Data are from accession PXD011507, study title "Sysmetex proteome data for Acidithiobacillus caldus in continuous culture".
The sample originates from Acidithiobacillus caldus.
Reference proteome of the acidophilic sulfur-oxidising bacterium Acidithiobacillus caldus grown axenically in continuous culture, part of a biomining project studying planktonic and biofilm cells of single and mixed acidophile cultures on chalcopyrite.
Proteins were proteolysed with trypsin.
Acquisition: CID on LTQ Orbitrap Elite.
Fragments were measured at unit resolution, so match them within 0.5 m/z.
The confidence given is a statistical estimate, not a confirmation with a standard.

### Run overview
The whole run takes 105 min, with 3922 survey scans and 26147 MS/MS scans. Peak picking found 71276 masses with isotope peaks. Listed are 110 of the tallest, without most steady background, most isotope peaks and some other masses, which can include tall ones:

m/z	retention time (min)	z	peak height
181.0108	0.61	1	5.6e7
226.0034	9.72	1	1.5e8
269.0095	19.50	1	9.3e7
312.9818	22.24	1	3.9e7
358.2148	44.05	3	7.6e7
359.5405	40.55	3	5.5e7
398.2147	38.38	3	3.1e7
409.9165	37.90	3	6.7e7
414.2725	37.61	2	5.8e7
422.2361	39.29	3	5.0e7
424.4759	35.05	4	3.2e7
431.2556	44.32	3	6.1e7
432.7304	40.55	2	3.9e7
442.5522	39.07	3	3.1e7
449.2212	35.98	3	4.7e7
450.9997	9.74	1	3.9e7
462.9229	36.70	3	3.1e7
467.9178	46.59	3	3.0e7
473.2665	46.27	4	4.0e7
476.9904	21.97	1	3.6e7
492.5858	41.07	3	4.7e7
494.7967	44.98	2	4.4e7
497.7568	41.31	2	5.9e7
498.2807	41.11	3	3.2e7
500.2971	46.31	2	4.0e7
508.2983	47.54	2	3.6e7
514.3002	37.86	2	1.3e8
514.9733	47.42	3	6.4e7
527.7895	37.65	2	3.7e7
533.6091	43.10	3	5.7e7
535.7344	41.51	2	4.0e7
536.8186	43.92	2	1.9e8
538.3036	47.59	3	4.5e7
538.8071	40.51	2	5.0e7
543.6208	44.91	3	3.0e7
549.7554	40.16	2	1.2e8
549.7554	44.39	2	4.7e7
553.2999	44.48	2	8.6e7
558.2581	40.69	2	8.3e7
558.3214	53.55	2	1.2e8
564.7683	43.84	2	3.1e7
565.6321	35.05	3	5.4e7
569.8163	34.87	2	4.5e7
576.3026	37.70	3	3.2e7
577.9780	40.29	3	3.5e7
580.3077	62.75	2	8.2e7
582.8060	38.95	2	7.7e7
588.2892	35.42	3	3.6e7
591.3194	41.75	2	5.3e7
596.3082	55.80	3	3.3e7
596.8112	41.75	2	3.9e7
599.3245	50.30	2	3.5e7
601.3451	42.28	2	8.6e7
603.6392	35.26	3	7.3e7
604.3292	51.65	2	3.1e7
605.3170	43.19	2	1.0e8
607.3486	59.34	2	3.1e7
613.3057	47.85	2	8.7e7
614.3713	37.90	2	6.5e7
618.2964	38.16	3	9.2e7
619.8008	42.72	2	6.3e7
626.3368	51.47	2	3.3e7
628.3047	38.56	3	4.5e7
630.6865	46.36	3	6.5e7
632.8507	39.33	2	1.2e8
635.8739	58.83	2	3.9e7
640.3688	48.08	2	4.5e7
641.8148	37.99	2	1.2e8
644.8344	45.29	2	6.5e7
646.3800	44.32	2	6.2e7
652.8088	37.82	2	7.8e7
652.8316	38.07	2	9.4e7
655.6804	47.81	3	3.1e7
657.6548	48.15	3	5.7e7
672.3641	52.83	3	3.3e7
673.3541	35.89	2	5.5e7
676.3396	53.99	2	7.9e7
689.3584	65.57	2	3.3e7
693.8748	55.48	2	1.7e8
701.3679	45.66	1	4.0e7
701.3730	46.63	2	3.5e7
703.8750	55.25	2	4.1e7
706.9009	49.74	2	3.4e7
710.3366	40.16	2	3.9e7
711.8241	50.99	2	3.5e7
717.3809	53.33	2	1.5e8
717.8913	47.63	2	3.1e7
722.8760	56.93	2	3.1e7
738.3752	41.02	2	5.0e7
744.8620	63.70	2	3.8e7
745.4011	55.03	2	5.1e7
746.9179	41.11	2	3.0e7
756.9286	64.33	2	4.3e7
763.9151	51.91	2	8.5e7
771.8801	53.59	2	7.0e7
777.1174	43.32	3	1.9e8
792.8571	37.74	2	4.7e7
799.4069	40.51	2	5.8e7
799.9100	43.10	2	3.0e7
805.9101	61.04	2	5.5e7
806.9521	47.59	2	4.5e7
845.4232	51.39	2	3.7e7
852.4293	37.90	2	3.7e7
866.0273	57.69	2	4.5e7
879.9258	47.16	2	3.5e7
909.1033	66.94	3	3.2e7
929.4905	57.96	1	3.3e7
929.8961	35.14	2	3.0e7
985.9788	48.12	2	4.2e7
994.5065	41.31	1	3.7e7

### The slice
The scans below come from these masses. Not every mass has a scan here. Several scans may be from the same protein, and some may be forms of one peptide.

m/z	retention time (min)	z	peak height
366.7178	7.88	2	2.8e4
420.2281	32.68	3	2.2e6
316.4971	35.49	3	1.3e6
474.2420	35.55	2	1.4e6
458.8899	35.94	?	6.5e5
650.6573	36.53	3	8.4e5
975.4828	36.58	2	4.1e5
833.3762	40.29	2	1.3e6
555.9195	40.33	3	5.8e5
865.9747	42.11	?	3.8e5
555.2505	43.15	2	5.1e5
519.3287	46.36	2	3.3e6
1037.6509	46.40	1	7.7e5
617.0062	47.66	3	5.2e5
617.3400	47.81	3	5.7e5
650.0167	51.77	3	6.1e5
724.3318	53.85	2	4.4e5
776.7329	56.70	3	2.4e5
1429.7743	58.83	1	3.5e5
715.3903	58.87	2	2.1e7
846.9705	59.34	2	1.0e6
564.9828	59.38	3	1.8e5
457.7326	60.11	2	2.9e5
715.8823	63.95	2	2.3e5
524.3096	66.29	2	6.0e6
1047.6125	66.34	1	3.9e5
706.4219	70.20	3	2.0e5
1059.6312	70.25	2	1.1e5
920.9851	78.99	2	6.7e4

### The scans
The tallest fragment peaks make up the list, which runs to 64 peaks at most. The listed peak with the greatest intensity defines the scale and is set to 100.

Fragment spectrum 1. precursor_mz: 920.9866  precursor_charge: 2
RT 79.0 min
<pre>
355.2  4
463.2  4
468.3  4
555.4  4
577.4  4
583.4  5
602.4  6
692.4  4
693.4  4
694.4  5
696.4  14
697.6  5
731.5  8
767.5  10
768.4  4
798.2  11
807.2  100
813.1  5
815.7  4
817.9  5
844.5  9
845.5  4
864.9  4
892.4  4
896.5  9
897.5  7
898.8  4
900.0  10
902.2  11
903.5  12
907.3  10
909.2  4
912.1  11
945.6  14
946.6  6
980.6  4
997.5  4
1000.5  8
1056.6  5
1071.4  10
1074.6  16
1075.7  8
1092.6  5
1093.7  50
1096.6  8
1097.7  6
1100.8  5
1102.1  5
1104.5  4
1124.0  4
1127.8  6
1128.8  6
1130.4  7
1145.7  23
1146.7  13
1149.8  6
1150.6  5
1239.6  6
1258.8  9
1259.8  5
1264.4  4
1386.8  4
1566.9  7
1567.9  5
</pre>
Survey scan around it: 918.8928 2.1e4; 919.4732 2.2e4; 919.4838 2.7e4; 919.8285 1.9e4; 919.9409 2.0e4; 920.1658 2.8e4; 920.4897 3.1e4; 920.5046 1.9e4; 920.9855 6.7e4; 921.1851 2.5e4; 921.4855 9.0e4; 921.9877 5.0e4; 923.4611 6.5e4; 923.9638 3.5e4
Proposed peptides:
  IDPEQLAETLEDLVAGK [99%]
Source protein: Quinolinate synthase (nadA, A0A1E7YMU8)
Interpreted peaks: {"602.4": "y6", "731.5": "y7 +E", "844.5": "y8 +L", "945.6": "y9 +T", "1074.6": "y10 +E", "1145.7": "y11 +A", "1258.8": "y12 +L", "1386.8": "y13 +Q", "807.2": "y15^2+ +PE", "583.4": "b5", "696.4": "b6 +L", "767.5": "b7 +A", "896.5": "b8 +E", "997.5": "b9 +T", "1239.6": "b11 +LE", "1566.9": "b14 +DLV", "1056.6": "y10-H2O", "1127.8": "y11-H2O", "798.2": "y15-H2O^2+", "980.6": "b9-NH3", "1092.6": "b10-H2O", "1093.7": "b10-NH3", "555.4": "a5", "912.1": "p-H2O^2+", "768.4": "b7 M+1", "845.5": "y8 M+1", "946.6": "y9 M+1", "1075.7": "y10 M+1", "1146.7": "y11 M+1", "1259.8": "y12 M+1", "1567.9": "b14 M+1"}

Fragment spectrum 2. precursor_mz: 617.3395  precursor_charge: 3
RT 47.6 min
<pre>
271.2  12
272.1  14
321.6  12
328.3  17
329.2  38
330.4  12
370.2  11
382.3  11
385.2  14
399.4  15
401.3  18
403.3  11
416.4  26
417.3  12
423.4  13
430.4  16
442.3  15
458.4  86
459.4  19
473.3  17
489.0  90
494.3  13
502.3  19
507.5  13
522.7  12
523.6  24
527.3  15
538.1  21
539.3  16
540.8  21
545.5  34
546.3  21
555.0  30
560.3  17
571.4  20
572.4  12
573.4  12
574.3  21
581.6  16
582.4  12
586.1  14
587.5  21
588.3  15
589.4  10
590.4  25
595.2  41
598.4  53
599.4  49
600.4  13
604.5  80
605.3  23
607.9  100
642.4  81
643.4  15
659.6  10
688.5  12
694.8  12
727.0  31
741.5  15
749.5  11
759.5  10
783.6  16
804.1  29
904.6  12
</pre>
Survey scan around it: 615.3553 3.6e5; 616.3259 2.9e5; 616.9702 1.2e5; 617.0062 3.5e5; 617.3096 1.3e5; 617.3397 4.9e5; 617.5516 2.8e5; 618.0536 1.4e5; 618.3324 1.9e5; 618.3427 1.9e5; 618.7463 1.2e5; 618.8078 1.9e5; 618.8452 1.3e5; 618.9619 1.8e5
Proposed peptides:
  YRKPISEAYVPDLAAR at M+1 [55%]
  another sequence or form [45%]
Source protein: FAD-dependent thymidylate synthase (BAE27_14575, A0A1E7YJ48), if the peptide is right
Interpreted peaks: {"430.4": "y4", "642.4": "y6 +PD", "741.5": "y7 +V", "904.6": "y8 +Y", "555.0": "b9^2+", "604.5": "b10^2+ +V", "545.5": "y5 or b4", "643.4": "y6 M+1"}

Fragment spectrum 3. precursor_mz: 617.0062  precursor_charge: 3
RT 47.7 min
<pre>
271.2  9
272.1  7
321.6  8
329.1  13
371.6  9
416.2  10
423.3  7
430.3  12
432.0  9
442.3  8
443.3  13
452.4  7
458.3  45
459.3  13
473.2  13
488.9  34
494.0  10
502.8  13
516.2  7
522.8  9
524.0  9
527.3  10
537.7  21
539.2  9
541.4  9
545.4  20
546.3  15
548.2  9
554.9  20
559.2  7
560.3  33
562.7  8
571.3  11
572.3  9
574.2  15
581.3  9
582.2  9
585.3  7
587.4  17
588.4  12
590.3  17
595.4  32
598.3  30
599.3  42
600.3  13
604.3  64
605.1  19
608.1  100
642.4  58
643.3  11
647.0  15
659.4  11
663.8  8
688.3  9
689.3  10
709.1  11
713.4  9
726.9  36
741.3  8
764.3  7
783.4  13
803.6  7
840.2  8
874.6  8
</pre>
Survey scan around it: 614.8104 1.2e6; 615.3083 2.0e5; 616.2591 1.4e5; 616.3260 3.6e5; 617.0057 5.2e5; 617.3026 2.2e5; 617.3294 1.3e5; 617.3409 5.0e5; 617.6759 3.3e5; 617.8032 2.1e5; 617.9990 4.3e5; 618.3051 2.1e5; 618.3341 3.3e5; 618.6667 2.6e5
Proposed peptides:
  YRKPISEAYVPDLAAR [90%]
Source protein: FAD-dependent thymidylate synthase (BAE27_14575, A0A1E7YJ48)
Interpreted peaks: {"430.3": "y4", "642.4": "y6 +PD", "741.3": "y7 +V", "874.6": "b7", "473.2": "b8^2+ +A", "554.9": "b9^2+ +Y", "604.3": "b10^2+ +V", "559.2": "b15^3+", "595.4": "b10-H2O^2+", "527.3": "b4-H2O or y5-H2O", "545.4": "y5 or b4", "643.3": "y6 M+1"}

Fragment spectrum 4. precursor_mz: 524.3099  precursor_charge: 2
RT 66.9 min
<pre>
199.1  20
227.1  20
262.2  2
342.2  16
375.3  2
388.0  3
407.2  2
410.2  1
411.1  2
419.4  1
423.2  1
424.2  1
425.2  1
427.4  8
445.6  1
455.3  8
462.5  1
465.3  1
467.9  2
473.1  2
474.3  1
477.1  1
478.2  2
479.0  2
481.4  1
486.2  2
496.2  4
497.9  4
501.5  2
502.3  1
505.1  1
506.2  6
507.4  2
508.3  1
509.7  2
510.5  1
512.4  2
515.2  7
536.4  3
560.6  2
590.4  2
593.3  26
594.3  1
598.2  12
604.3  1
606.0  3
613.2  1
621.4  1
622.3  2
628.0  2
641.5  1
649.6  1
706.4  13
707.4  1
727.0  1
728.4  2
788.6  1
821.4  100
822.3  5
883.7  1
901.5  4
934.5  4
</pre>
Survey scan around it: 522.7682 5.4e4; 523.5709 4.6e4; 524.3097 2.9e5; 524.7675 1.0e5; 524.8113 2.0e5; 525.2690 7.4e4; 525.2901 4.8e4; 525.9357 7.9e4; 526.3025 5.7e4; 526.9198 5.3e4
Proposed peptides:
  LLDLGEFIK [99%]
Source protein: Uncharacterized protein (BAE27_07920, A0A1E7YMT3)
Interpreted peaks: {"407.2": "y3 +FIK", "536.4": "y4 +E", "593.3": "y5 +G", "706.4": "y6 +L", "821.4": "y7 +D", "411.1": "y7^2+", "934.5": "y8 +L", "227.1": "b2 +LL", "342.2": "b3 +D", "455.3": "b4 +L", "512.4": "b5 +G", "901.5": "b8 +EFI", "199.1": "a2", "515.2": "p-H2O^2+", "594.3": "y5 M+1", "707.4": "y6 M+1", "822.3": "y7 M+1"}

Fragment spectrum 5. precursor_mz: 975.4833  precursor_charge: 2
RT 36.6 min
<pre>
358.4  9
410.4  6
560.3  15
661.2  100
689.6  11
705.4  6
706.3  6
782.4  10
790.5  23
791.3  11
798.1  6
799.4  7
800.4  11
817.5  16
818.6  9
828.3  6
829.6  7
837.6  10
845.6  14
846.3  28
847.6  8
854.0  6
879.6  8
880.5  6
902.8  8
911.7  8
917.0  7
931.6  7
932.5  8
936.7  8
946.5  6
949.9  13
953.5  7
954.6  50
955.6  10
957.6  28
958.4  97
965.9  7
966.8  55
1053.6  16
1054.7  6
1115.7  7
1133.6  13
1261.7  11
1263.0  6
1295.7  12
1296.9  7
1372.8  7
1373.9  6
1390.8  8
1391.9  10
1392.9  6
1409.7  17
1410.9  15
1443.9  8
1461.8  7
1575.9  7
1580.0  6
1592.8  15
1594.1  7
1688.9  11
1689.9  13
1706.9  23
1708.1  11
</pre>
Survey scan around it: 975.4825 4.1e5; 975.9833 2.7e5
Proposed peptides:
  ELQGLNNQVHQEAMNPK [99%]
Source protein: DUF4168 domain-containing protein (BAE30_04990, A0A1E7YYG3)
Interpreted peaks: {"358.4": "y3 +NPK", "560.3": "y5 +AM", "689.6": "y6 +E", "817.5": "y7 +Q", "954.6": "y8 +H", "1053.6": "y9 +V", "1295.7": "y11 +NQ", "1409.7": "y12 +N", "705.4": "y12^2+", "790.5": "y14^2+ +GL", "1133.6": "b10", "1261.7": "b11 +Q", "1390.8": "b12 +E", "1461.8": "b13 +A", "1592.8": "b14 +M", "1706.9": "b15 +N", "800.4": "y7-NH3", "410.4": "b4-H2O", "879.6": "b8-H2O", "1115.7": "b10-H2O", "1372.8": "b12-H2O", "1443.9": "b13-H2O", "1575.9": "b14-NH3", "1688.9": "b15-H2O", "1689.9": "b15-NH3 or y15-H2O", "966.8": "p-H2O^2+", "818.6": "y7 M+1", "955.6": "y8 M+1", "1054.7": "y9 M+1", "1373.9": "b12-H2O M+1", "1410.9": "y12 M+1", "1708.1": "b15 M+1"}

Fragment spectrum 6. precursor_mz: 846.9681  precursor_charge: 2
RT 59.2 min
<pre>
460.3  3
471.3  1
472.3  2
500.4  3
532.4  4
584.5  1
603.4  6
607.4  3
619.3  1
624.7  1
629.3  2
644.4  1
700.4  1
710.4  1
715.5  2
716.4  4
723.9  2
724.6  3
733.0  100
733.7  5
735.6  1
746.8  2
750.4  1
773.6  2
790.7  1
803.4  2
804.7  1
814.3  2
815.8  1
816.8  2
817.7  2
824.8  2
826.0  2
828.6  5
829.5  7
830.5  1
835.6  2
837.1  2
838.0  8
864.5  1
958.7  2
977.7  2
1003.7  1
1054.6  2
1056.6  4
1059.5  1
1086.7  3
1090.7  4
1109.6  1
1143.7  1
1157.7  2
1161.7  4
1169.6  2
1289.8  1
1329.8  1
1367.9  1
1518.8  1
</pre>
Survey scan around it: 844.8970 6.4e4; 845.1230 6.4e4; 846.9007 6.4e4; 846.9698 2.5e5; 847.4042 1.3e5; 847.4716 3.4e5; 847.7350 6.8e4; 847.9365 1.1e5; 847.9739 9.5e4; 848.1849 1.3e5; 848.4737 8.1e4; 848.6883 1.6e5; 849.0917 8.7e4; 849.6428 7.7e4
Proposed peptides:
  LDPPLAQELLAQQTR [99%]
Source protein: Tetratricopeptide repeat protein (BAE27_08455, A0A1E7Z0G6)
Interpreted peaks: {"532.4": "y4", "603.4": "y5 +A", "716.4": "y6 +L", "829.5": "y7 +L", "1086.7": "y9 +QE", "1157.7": "y10 +A", "733.0": "y13^2+ +PPL", "607.4": "b6", "864.5": "b8 +QE", "977.7": "b9 +L", "1090.7": "b10 +L", "1161.7": "b11 +A", "1289.8": "b12 +Q", "838.0": "p-H2O^2+", "830.5": "y7 M+1"}

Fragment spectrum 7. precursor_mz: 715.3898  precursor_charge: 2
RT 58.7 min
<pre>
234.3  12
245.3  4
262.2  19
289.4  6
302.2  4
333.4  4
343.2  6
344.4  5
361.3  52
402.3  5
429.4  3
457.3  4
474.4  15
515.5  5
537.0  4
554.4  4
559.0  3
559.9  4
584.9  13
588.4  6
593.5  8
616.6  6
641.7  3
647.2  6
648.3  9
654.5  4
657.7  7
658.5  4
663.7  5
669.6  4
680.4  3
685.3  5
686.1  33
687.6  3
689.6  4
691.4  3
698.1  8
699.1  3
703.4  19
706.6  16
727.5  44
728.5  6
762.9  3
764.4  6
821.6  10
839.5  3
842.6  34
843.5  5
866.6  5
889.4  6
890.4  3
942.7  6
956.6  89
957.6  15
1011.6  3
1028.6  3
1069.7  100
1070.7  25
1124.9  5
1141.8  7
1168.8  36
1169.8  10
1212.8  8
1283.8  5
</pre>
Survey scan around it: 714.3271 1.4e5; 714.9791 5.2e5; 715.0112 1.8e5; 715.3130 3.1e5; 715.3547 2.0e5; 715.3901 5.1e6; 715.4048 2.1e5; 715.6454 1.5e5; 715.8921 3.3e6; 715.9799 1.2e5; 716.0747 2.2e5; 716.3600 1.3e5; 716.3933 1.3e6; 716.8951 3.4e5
Proposed peptides:
  NFVLNDPDLLAAK [99%]
Source protein: Uncharacterized protein (BAE27_07920, A0A1E7YMT3)
Interpreted peaks: {"289.4": "y3 +AAK", "402.3": "y4 +L", "515.5": "y5 +L", "727.5": "y7 +PD", "842.6": "y8 +D", "956.6": "y9 +N", "1069.7": "y10 +L", "1168.8": "y11 +V", "584.9": "y11^2+", "262.2": "b2 +NF", "361.3": "b3 +V", "474.4": "b4 +L", "588.4": "b5 +N", "703.4": "b6 +D", "1028.6": "b9 +PDL", "1141.8": "b10 +L", "1212.8": "b11 +A", "1283.8": "b12 +A", "245.3": "b2-NH3", "343.2": "b3-H2O", "457.3": "b4-NH3", "1011.6": "b9-NH3", "234.3": "a2", "333.4": "a3", "706.6": "p-H2O^2+", "728.5": "y7 M+1", "843.5": "y8 M+1", "957.6": "y9 M+1", "1070.7": "y10 M+1", "1169.8": "y11 M+1"}

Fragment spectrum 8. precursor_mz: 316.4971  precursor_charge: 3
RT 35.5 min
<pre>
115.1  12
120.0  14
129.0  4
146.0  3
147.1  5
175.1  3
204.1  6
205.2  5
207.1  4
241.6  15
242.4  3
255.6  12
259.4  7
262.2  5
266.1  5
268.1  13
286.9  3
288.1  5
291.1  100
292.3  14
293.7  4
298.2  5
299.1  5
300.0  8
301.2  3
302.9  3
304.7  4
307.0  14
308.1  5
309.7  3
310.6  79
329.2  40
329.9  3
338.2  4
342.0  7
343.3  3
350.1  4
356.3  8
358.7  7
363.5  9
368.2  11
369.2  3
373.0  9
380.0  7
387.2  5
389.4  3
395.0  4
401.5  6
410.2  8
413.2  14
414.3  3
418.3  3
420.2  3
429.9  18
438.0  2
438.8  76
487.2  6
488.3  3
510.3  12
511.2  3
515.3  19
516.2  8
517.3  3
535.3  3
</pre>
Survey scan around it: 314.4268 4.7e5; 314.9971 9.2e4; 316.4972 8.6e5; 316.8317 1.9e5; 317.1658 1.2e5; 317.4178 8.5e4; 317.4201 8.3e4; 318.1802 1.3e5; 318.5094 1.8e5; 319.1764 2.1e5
Proposed peptides:
  AGHFPFSGK [99%]
Source protein: Uncharacterized protein (BAE27_07920, A0A1E7YMT3)
Interpreted peaks: {"147.1": "y1 +K", "204.1": "y2 +G", "291.1": "y3 +S", "535.3": "y5 +PF", "438.8": "y8^2+ +GHF", "266.1": "b3 +AGH", "413.2": "b4 +F", "510.3": "b5 +P", "255.6": "b5^2+", "329.2": "b6^2+ +F", "373.0": "b7^2+ +S", "429.9": "y8-H2O^2+", "310.6": "p-H2O^3+", "120.0": "imm(F)", "414.3": "b4 M+1", "511.2": "b5 M+1"}

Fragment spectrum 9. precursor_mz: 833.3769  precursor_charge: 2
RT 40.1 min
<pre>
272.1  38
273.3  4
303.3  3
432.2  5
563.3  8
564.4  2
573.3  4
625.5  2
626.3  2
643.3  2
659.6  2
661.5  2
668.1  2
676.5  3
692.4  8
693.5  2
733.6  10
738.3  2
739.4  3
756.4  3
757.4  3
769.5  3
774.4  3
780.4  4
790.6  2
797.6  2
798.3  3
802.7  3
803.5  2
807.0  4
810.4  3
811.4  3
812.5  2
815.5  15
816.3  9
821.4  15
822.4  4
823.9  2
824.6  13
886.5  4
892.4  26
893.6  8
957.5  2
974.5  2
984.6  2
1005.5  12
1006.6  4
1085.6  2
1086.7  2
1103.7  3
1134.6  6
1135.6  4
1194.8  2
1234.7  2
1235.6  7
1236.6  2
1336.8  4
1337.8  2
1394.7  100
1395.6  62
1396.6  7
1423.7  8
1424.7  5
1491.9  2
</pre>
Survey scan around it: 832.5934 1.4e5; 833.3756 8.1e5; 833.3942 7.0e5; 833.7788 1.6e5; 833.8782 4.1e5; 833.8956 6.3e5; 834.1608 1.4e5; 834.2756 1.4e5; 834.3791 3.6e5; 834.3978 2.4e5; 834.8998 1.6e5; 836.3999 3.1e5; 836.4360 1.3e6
Proposed peptides:
  NQSTTEIAEEMEQR [99%]
Source protein: FAD-dependent thymidylate synthase (BAE27_14575, A0A1E7YJ48)
Interpreted peaks: {"303.3": "y2 +QR", "432.2": "y3 +E", "563.3": "y4 +M", "692.4": "y5 +E", "821.4": "y6 +E", "892.4": "y7 +A", "1005.5": "y8 +I", "1134.6": "y9 +E", "1235.6": "y10 +T", "1423.7": "y12 +ST", "774.4": "b7", "974.5": "b9 +AE", "1234.7": "b11 +EM", "643.3": "b6-H2O", "756.4": "b7-H2O", "757.4": "b7-NH3", "957.5": "b9-NH3", "1085.6": "b10-H2O", "824.6": "p-H2O^2+", "564.4": "y4 M+1", "693.5": "y5 M+1", "822.4": "y6 M+1", "893.6": "y7 M+1", "1006.6": "y8 M+1", "1086.7": "b10-H2O M+1", "1135.6": "y9 M+1", "1236.6": "y10 M+1", "1424.7": "y12 M+1"}

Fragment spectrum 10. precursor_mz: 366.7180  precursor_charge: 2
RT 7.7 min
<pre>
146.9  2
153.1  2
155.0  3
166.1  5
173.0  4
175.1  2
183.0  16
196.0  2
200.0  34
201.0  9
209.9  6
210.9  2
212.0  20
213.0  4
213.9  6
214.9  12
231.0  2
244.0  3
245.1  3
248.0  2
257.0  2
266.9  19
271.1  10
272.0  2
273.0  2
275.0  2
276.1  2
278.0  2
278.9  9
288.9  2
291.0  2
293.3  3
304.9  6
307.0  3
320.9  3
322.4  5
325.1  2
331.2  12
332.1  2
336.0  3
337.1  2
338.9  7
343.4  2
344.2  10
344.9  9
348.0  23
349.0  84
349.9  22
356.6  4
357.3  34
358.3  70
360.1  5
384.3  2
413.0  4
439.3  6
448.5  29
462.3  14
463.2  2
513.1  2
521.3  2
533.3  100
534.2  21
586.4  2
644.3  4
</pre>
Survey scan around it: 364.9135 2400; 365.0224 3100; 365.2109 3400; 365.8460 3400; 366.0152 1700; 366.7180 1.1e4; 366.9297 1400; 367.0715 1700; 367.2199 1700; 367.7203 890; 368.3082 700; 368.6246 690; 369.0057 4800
Proposed peptides:
  AQAITTK [99%]
Source protein: Reactive intermediate/imine deaminase (BAE27_05825, A0A1E7YNQ2)
Interpreted peaks: {"146.9": "y1 +K", "248.0": "y2 +T", "462.3": "y4 +IT", "533.3": "y5 +A", "200.0": "b2 +AQ", "271.1": "b3 +A", "384.3": "b4 +I", "644.3": "y6-NH3", "183.0": "b2-NH3", "331.2": "y3-H2O or y6^2+", "357.3": "p-H2O^2+", "463.2": "y4 M+1", "534.2": "y5 M+1"}

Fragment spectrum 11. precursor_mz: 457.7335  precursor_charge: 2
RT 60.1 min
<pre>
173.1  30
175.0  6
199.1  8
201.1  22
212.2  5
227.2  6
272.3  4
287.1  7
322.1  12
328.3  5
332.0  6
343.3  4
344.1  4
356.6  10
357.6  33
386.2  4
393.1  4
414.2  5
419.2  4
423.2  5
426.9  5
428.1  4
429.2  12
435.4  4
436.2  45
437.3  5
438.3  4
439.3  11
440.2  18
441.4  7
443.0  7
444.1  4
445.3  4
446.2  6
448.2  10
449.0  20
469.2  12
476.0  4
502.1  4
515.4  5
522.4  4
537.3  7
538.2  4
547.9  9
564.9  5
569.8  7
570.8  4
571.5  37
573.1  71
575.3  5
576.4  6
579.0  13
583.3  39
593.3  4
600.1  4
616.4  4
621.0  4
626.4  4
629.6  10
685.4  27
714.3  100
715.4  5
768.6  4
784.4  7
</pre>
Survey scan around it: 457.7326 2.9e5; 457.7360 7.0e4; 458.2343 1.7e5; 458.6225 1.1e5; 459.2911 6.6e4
Proposed peptides:
  SLMNFFR [99%]
Source protein: FAD-dependent thymidylate synthase (BAE27_14575, A0A1E7YJ48)
Interpreted peaks: {"175.0": "y1 +R", "322.1": "y2 +F", "469.2": "y3 +F", "583.3": "y4 +N", "714.3": "y5 +M", "357.6": "y5^2+", "201.1": "b2 +SL", "446.2": "b4 +MN", "593.3": "b5 +F", "429.2": "b4-NH3", "575.3": "b5-H2O", "173.1": "a2", "449.0": "p-H2O^2+", "715.4": "y5 M+1"}

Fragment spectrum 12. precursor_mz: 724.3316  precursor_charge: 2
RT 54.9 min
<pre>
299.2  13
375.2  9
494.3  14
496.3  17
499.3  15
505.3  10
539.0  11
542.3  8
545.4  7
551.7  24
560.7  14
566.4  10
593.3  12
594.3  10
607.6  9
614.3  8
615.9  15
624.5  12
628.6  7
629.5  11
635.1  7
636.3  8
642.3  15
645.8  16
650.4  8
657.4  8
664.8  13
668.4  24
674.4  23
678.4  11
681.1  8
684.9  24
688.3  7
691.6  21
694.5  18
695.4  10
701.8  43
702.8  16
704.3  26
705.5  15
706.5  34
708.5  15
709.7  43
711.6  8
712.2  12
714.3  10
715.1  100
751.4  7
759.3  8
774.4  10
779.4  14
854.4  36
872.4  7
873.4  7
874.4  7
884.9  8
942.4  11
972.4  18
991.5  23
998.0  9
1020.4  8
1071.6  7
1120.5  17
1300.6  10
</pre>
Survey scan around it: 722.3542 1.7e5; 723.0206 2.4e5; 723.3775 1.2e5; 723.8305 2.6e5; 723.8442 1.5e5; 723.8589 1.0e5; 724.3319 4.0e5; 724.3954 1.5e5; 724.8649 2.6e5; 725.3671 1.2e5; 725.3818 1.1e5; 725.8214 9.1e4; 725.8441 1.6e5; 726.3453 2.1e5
Proposed peptides:
  YYEHWYTWAK at M+1 [99%]
Source protein: Uncharacterized protein (BAE27_07920, A0A1E7YMT3)
Interpreted peaks: {"505.3": "y4", "668.4": "y5 +Y", "854.4": "y6 +W", "991.5": "y7 +H", "496.3": "y7^2+", "1120.5": "y8 +E", "642.3": "y9^2+ +Y", "593.3": "b4", "779.4": "b5 +W", "942.4": "b6 +Y", "1300.6": "b9 +TWA", "299.2": "a2", "751.4": "a5", "715.1": "p-H2O^2+"}

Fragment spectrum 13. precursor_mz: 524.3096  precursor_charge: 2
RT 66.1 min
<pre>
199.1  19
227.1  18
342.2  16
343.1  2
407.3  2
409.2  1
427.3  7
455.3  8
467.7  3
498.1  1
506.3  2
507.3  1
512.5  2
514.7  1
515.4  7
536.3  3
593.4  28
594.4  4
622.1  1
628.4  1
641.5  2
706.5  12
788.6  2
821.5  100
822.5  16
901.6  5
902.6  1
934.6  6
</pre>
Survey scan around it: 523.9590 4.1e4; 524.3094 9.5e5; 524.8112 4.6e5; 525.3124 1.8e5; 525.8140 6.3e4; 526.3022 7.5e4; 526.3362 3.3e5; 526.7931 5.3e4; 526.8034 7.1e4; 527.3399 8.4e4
The same precursor as scan 4. Shared peaks include that scan's b4, b8, y3, y4, y5, y6, y7 and y8.
Proposed peptides:
  LLDLGEFIK [99%]
Source protein: Uncharacterized protein (BAE27_07920, A0A1E7YMT3)
Interpreted peaks: {"407.3": "y3 +FIK", "536.3": "y4 +E", "593.4": "y5 +G", "706.5": "y6 +L", "821.5": "y7 +D", "934.6": "y8 +L", "467.7": "y8^2+", "227.1": "b2 +LL", "342.2": "b3 +D", "455.3": "b4 +L", "641.5": "b6 +GE", "901.6": "b8 +FI", "199.1": "a2", "427.3": "a4", "515.4": "p-H2O^2+", "594.4": "y5 M+1", "822.5": "y7 M+1", "902.6": "b8 M+1"}

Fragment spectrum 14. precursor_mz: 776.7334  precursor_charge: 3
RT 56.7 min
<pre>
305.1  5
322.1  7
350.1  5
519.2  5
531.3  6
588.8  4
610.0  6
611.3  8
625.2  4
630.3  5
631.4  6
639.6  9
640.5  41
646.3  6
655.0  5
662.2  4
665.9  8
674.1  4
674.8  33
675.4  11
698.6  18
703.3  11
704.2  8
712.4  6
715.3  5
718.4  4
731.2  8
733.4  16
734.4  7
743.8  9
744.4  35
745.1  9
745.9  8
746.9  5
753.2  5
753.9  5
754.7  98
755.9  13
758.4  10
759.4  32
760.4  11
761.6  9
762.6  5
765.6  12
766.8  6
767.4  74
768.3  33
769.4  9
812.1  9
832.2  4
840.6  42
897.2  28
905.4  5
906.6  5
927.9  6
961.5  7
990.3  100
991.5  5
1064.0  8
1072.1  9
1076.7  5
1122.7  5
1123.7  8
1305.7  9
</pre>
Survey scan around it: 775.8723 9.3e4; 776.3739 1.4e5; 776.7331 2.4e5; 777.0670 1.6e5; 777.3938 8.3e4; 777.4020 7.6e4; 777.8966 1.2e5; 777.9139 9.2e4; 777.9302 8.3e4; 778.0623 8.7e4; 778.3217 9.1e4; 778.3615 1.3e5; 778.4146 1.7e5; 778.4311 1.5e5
Proposed peptides:
  WYGELGNIYYQTGRPQLAAK [75%]
  another sequence or form [25%]
Source protein: Tetratricopeptide repeat protein (BAE27_08455, A0A1E7Z0G6), if the peptide is right
Interpreted peaks: {"698.6": "y12^2+", "754.7": "y13^2+ +I", "812.1": "y14^2+ +N", "897.2": "y16^2+ +LG", "961.5": "y17^2+ +E", "990.3": "y18^2+ +G", "350.1": "b2 +WY", "630.3": "b10^2+", "745.1": "b12^2+ +QT", "765.6": "y7-H2O", "631.4": "b5-H2O", "322.1": "a2", "840.6": "y8 or y15^2+", "766.8": "y7-H2O M+1"}

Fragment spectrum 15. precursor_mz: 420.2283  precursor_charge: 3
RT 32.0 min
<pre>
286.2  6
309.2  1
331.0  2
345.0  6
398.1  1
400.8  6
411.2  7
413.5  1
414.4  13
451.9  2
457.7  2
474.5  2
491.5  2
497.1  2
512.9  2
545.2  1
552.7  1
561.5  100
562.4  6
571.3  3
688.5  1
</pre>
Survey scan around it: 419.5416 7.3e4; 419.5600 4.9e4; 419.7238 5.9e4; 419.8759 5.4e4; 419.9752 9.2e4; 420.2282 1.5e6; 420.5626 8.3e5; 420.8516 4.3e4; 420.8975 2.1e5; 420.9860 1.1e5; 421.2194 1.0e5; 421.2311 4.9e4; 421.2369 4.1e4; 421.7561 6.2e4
Proposed peptides:
  HPRPEAPEIGR [99%]
Source protein: Uncharacterized protein (BAE27_07920, A0A1E7YMT3)
Interpreted peaks: {"571.3": "y5", "286.2": "y5^2+", "561.5": "y10^2+", "457.7": "b8^2+", "414.4": "p-H2O^3+"}

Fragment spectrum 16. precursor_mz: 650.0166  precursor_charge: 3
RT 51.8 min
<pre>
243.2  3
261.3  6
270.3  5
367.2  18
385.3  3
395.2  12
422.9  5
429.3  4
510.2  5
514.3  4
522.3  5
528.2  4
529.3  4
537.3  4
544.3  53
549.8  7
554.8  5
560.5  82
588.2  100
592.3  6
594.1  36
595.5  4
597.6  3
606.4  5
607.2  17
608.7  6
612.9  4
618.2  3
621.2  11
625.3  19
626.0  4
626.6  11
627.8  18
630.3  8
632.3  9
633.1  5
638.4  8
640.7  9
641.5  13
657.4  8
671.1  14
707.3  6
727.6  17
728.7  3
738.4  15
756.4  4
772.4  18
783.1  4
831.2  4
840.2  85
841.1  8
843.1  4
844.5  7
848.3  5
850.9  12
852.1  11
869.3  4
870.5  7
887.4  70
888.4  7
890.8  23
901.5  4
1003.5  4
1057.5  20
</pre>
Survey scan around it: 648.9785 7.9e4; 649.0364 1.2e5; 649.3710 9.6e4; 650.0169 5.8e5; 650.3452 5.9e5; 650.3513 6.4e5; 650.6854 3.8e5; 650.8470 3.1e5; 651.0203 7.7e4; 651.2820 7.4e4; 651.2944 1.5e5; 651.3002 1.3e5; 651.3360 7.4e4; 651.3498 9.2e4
Proposed peptides:
  APTPQLSPAQLHDFAGAVK [99%]
Source protein: DUF4168 domain-containing protein (BAE30_04990, A0A1E7YYG3)
Interpreted peaks: {"592.3": "y6", "707.3": "y7 +D", "844.5": "y8 +H", "671.1": "y13^2+", "727.6": "y14^2+ +L", "840.2": "y16^2+ +PQ", "560.5": "y16^3+", "890.8": "y17^2+ +T", "594.1": "y17^3+", "626.6": "y18^3+ +P", "270.3": "b3 +APT", "367.2": "b4 +P", "621.2": "b12^2+", "901.5": "b18^2+", "588.2": "y17-H2O^3+"}

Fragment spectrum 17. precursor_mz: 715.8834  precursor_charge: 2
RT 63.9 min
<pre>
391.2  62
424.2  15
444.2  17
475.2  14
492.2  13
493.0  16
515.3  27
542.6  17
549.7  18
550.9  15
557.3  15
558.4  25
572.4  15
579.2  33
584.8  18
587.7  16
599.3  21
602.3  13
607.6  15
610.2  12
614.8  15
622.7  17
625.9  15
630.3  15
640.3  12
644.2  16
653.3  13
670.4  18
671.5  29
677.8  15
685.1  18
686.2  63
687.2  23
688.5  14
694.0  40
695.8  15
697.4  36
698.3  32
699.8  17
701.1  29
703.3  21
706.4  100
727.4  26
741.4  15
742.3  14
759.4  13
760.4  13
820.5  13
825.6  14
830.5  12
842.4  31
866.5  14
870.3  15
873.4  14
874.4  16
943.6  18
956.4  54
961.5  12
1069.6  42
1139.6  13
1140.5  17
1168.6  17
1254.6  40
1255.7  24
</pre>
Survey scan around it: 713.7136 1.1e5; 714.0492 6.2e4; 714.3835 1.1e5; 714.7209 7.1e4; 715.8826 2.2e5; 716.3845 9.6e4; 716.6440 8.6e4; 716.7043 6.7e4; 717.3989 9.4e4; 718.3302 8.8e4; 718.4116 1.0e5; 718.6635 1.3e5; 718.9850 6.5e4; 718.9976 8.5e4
Compared with scan 7, the neutral mass is about 0.99 Da heavier. The peaks in common include scan 7's y5, y7, y8, y9, y10, y11 and y11^2+.
Proposed peptides:
  N[+0.9840]FVLNDPDLLAAK [95%]
Source protein: Uncharacterized protein (BAE27_07920, A0A1E7YMT3)
Interpreted peaks: {"515.3": "y5", "630.3": "y6 +D", "727.4": "y7 +P", "842.4": "y8 +D", "956.4": "y9 +N", "1069.6": "y10 +L", "1168.6": "y11 +V", "584.8": "y11^2+", "475.2": "b4", "686.2": "b6-H2O", "706.4": "p-H2O^2+", "687.2": "b6-H2O M+1"}

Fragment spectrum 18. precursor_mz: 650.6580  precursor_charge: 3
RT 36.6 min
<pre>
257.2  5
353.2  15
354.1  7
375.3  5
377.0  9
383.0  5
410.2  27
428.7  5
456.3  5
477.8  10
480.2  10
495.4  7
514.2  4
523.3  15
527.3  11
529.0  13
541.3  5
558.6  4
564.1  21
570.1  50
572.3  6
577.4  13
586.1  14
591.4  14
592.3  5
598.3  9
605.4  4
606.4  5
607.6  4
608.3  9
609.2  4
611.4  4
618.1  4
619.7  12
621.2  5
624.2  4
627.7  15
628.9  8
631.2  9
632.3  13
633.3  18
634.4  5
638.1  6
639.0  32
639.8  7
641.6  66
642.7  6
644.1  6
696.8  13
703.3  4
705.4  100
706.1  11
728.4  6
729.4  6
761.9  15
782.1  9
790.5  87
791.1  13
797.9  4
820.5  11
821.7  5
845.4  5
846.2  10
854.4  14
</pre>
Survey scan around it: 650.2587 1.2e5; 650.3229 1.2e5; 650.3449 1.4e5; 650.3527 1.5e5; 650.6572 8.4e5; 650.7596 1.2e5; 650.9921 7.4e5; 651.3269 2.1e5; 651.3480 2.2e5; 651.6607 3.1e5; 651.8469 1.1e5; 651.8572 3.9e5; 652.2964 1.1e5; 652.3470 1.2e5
Proposed peptides:
  ELQGLNNQVHQEAMNPK [99%]
Source protein: DUF4168 domain-containing protein (BAE30_04990, A0A1E7YYG3)
Interpreted peaks: {"477.8": "y8^2+", "527.3": "y9^2+ +V", "591.4": "y10^2+ +Q", "705.4": "y12^2+ +NN", "761.9": "y13^2+ +L", "790.5": "y14^2+ +G", "570.1": "y15^3+ +Q", "541.3": "b5", "631.2": "b11^2+", "353.2": "b3-H2O", "410.2": "b4-H2O", "523.3": "b5-H2O"}

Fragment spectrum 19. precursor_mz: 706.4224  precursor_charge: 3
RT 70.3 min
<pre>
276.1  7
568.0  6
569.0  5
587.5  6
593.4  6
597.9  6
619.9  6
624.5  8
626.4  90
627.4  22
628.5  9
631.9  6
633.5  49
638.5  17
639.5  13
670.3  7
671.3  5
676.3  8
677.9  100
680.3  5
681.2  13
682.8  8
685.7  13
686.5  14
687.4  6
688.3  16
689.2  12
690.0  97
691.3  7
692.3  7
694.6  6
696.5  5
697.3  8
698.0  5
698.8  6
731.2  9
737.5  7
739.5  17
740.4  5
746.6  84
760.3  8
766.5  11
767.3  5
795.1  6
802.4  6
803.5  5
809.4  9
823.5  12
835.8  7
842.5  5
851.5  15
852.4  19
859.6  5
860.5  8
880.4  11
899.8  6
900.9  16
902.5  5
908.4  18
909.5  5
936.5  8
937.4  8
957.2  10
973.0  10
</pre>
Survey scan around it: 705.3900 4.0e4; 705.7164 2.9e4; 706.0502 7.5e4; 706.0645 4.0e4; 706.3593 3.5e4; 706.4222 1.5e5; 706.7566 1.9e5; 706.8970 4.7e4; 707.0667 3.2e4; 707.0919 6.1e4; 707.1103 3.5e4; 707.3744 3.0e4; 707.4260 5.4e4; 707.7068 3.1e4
Proposed peptides:
  SLIAEGRPLEAGALLPILQR [99%]
Source protein: Tetratricopeptide repeat protein (BAE27_08455, A0A1E7Z0G6)
Interpreted peaks: {"626.4": "y5", "739.5": "y6 +L", "852.4": "y7 +L", "802.4": "y15^2+", "902.5": "y17^2+ +AE", "677.9": "y19^3+ +LI", "937.4": "b9", "597.9": "b12^2+ +EAG", "633.5": "b13^2+ +A", "690.0": "b14^2+ +L", "746.6": "b15^2+ +L", "795.1": "b16^2+ +P", "851.5": "b17^2+ +I", "908.4": "b18^2+ +L", "638.5": "y12-H2O^2+", "627.4": "y5 M+1", "740.4": "y6 M+1"}

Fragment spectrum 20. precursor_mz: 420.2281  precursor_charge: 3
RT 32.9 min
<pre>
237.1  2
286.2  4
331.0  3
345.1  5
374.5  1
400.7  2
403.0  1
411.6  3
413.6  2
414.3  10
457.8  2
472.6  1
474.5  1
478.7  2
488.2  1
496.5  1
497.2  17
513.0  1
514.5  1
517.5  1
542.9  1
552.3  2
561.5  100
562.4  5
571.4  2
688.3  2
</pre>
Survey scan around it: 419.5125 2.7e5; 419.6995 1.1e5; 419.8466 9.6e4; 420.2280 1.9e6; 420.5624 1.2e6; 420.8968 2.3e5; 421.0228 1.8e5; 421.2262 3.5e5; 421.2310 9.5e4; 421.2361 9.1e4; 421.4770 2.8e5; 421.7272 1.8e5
Same precursor as scan 15. Recurring here: scan 15's b8^2+, y5, y5^2+ and y10^2+.
Proposed peptides:
  HPRPEAPEIGR [99%]
Source protein: Uncharacterized protein (BAE27_07920, A0A1E7YMT3)
Interpreted peaks: {"571.4": "y5", "286.2": "y5^2+", "561.5": "y10^2+", "457.8": "b8^2+", "414.3": "p-H2O^3+"}

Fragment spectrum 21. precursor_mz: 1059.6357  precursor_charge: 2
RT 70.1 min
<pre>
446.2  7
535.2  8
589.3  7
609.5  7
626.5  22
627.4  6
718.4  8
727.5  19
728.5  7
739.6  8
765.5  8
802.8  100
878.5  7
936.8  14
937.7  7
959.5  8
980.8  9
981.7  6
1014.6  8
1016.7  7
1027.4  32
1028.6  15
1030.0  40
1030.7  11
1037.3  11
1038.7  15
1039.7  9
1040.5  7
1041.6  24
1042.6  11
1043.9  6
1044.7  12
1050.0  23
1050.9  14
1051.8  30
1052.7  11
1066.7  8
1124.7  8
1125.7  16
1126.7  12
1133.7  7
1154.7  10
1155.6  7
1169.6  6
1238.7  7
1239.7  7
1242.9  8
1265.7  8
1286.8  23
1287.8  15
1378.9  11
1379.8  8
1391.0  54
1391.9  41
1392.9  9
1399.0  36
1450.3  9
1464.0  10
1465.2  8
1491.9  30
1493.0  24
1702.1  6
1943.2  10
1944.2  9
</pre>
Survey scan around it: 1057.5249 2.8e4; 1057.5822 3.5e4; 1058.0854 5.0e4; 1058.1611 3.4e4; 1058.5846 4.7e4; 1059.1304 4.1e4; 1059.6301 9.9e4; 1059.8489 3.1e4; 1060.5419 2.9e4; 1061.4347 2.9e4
Proposed peptides:
  SLIAEGRPLEAGALLPILQR at M+1 [99%]
Source protein: Tetratricopeptide repeat protein (BAE27_08455, A0A1E7Z0G6)
Interpreted peaks: {"626.5": "y5", "739.6": "y6 +L", "980.8": "y9 +GAL", "1051.8": "y10 +A", "1391.0": "y13 +PLE", "802.8": "y15^2+ +GR", "959.5": "y18^2+ +IAE", "727.5": "b7", "1066.7": "b10 +PLE", "1265.7": "b13 +AGA", "1378.9": "b14 +L", "1491.9": "b15 +L", "1702.1": "b17 +PI", "1943.2": "b19 +LQ", "609.5": "y5-NH3", "1038.7": "a10", "1464.0": "a15", "1050.0": "p-H2O^2+", "627.4": "y5 M+1", "728.5": "b7 M+1", "981.7": "y9 M+1", "1052.7": "y10 M+1", "1379.8": "b14 M+1", "1391.9": "y13 M+1", "1493.0": "b15 M+1", "1944.2": "b19 M+1"}

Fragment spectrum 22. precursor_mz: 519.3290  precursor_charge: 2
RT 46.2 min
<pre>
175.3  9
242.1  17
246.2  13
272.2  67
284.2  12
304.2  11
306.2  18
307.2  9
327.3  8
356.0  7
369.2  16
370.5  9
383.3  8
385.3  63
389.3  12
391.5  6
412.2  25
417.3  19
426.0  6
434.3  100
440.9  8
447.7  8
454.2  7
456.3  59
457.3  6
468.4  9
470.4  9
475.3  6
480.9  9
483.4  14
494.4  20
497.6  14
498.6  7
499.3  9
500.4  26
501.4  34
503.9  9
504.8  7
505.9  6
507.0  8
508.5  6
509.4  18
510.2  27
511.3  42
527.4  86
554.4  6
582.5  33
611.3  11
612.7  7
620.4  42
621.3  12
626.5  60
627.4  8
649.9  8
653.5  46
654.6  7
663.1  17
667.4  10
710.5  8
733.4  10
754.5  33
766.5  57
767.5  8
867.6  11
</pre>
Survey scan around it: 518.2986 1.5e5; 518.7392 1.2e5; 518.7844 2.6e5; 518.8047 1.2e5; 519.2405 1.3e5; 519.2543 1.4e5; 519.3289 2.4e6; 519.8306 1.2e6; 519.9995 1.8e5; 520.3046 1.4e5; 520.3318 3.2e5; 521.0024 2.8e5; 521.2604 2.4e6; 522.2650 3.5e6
Proposed peptides:
  AVIQVAALPR [99%]
Source protein: Reactive intermediate/imine deaminase (BAE27_05825, A0A1E7YNQ2)
Interpreted peaks: {"175.3": "y1 +R", "272.2": "y2 +P", "385.3": "y3 +L", "456.3": "y4 +A", "527.4": "y5 +A", "626.5": "y6 +V", "754.5": "y7 +Q", "867.6": "y8 +I", "434.3": "y8^2+", "284.2": "b3 +AVI", "412.2": "b4 +Q", "511.3": "b5 +V", "582.5": "b6 +A", "653.5": "b7 +A", "766.5": "b8 +L", "509.4": "y5-H2O", "494.4": "b5-NH3", "483.4": "a5", "554.4": "a6", "457.3": "y4 M+1", "627.4": "y6 M+1", "654.6": "b7 M+1", "767.5": "b8 M+1"}

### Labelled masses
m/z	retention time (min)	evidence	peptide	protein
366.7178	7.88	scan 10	AQAITTK	Reactive intermediate/imine deaminase (A0A1E7YNQ2)
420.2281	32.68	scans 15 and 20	HPRPEAPEIGR	Uncharacterized protein (A0A1E7YMT3)
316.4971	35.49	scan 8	AGHFPFSGK	Uncharacterized protein (A0A1E7YMT3)
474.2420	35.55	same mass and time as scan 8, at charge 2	AGHFPFSGK	Uncharacterized protein (A0A1E7YMT3)
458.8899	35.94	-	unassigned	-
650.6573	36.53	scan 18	ELQGLNNQVHQEAMNPK	DUF4168 domain-containing protein (A0A1E7YYG3)
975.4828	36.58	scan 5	ELQGLNNQVHQEAMNPK	DUF4168 domain-containing protein (A0A1E7YYG3)
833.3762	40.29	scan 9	NQSTTEIAEEMEQR	FAD-dependent thymidylate synthase (A0A1E7YJ48)
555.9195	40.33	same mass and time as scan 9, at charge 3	NQSTTEIAEEMEQR	FAD-dependent thymidylate synthase (A0A1E7YJ48)
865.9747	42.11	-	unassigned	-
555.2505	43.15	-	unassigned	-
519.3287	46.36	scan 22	AVIQVAALPR	Reactive intermediate/imine deaminase (A0A1E7YNQ2)
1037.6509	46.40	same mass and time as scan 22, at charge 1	AVIQVAALPR	Reactive intermediate/imine deaminase (A0A1E7YNQ2)
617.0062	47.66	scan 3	YRKPISEAYVPDLAAR	FAD-dependent thymidylate synthase (A0A1E7YJ48)
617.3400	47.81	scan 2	YRKPISEAYVPDLAAR at M+1 (uncertain)	FAD-dependent thymidylate synthase (A0A1E7YJ48), if the peptide is right
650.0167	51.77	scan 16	APTPQLSPAQLHDFAGAVK	DUF4168 domain-containing protein (A0A1E7YYG3)
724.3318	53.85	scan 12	YYEHWYTWAK at M+1	Uncharacterized protein (A0A1E7YMT3)
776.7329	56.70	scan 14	WYGELGNIYYQTGRPQLAAK (uncertain)	Tetratricopeptide repeat protein (A0A1E7Z0G6), if the peptide is right
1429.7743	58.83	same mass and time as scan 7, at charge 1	NFVLNDPDLLAAK	Uncharacterized protein (A0A1E7YMT3)
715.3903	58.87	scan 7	NFVLNDPDLLAAK	Uncharacterized protein (A0A1E7YMT3)
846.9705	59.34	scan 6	LDPPLAQELLAQQTR	Tetratricopeptide repeat protein (A0A1E7Z0G6)
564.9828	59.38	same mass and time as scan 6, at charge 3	LDPPLAQELLAQQTR	Tetratricopeptide repeat protein (A0A1E7Z0G6)
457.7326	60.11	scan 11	SLMNFFR	FAD-dependent thymidylate synthase (A0A1E7YJ48)
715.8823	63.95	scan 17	N[+0.9840]FVLNDPDLLAAK	Uncharacterized protein (A0A1E7YMT3)
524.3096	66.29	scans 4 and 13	LLDLGEFIK	Uncharacterized protein (A0A1E7YMT3)
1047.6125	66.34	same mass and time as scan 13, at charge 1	LLDLGEFIK	Uncharacterized protein (A0A1E7YMT3)
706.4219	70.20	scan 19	SLIAEGRPLEAGALLPILQR	Tetratricopeptide repeat protein (A0A1E7Z0G6)
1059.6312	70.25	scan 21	SLIAEGRPLEAGALLPILQR at M+1	Tetratricopeptide repeat protein (A0A1E7Z0G6)
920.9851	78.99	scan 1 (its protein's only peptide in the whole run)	IDPEQLAETLEDLVAGK	nadA (rests on one peptide)

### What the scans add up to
- Scans 3, 9 and 11: 3 peptides of FAD-dependent thymidylate synthase (BAE27_14575, A0A1E7YJ48). These scans cover residues 5-18, 120-135 and 220-226 of its 275 residues. Scan 2 may belong here too.
- Scans 4, 7, 8, 12, 13, 15, 17 and 20: 5 peptides of Uncharacterized protein (BAE27_07920, A0A1E7YMT3). These scans cover residues 2-10, 33-55, 85-93 and 126-136 of its 140 residues.
- Scans 5, 16 and 18: 2 peptides of DUF4168 domain-containing protein (BAE30_04990, A0A1E7YYG3). These scans cover residues 40-75 of its 128 residues.
- Scans 6, 19 and 21: 2 peptides of Tetratricopeptide repeat protein (BAE27_08455, A0A1E7Z0G6). These scans cover residues 131-165 of its 171 residues. Scan 14 may belong here too.
- Scans 10 and 22: 2 peptides of Reactive intermediate/imine deaminase (BAE27_05825, A0A1E7YNQ2). These scans cover residues 3-9 and 105-114 of its 130 residues.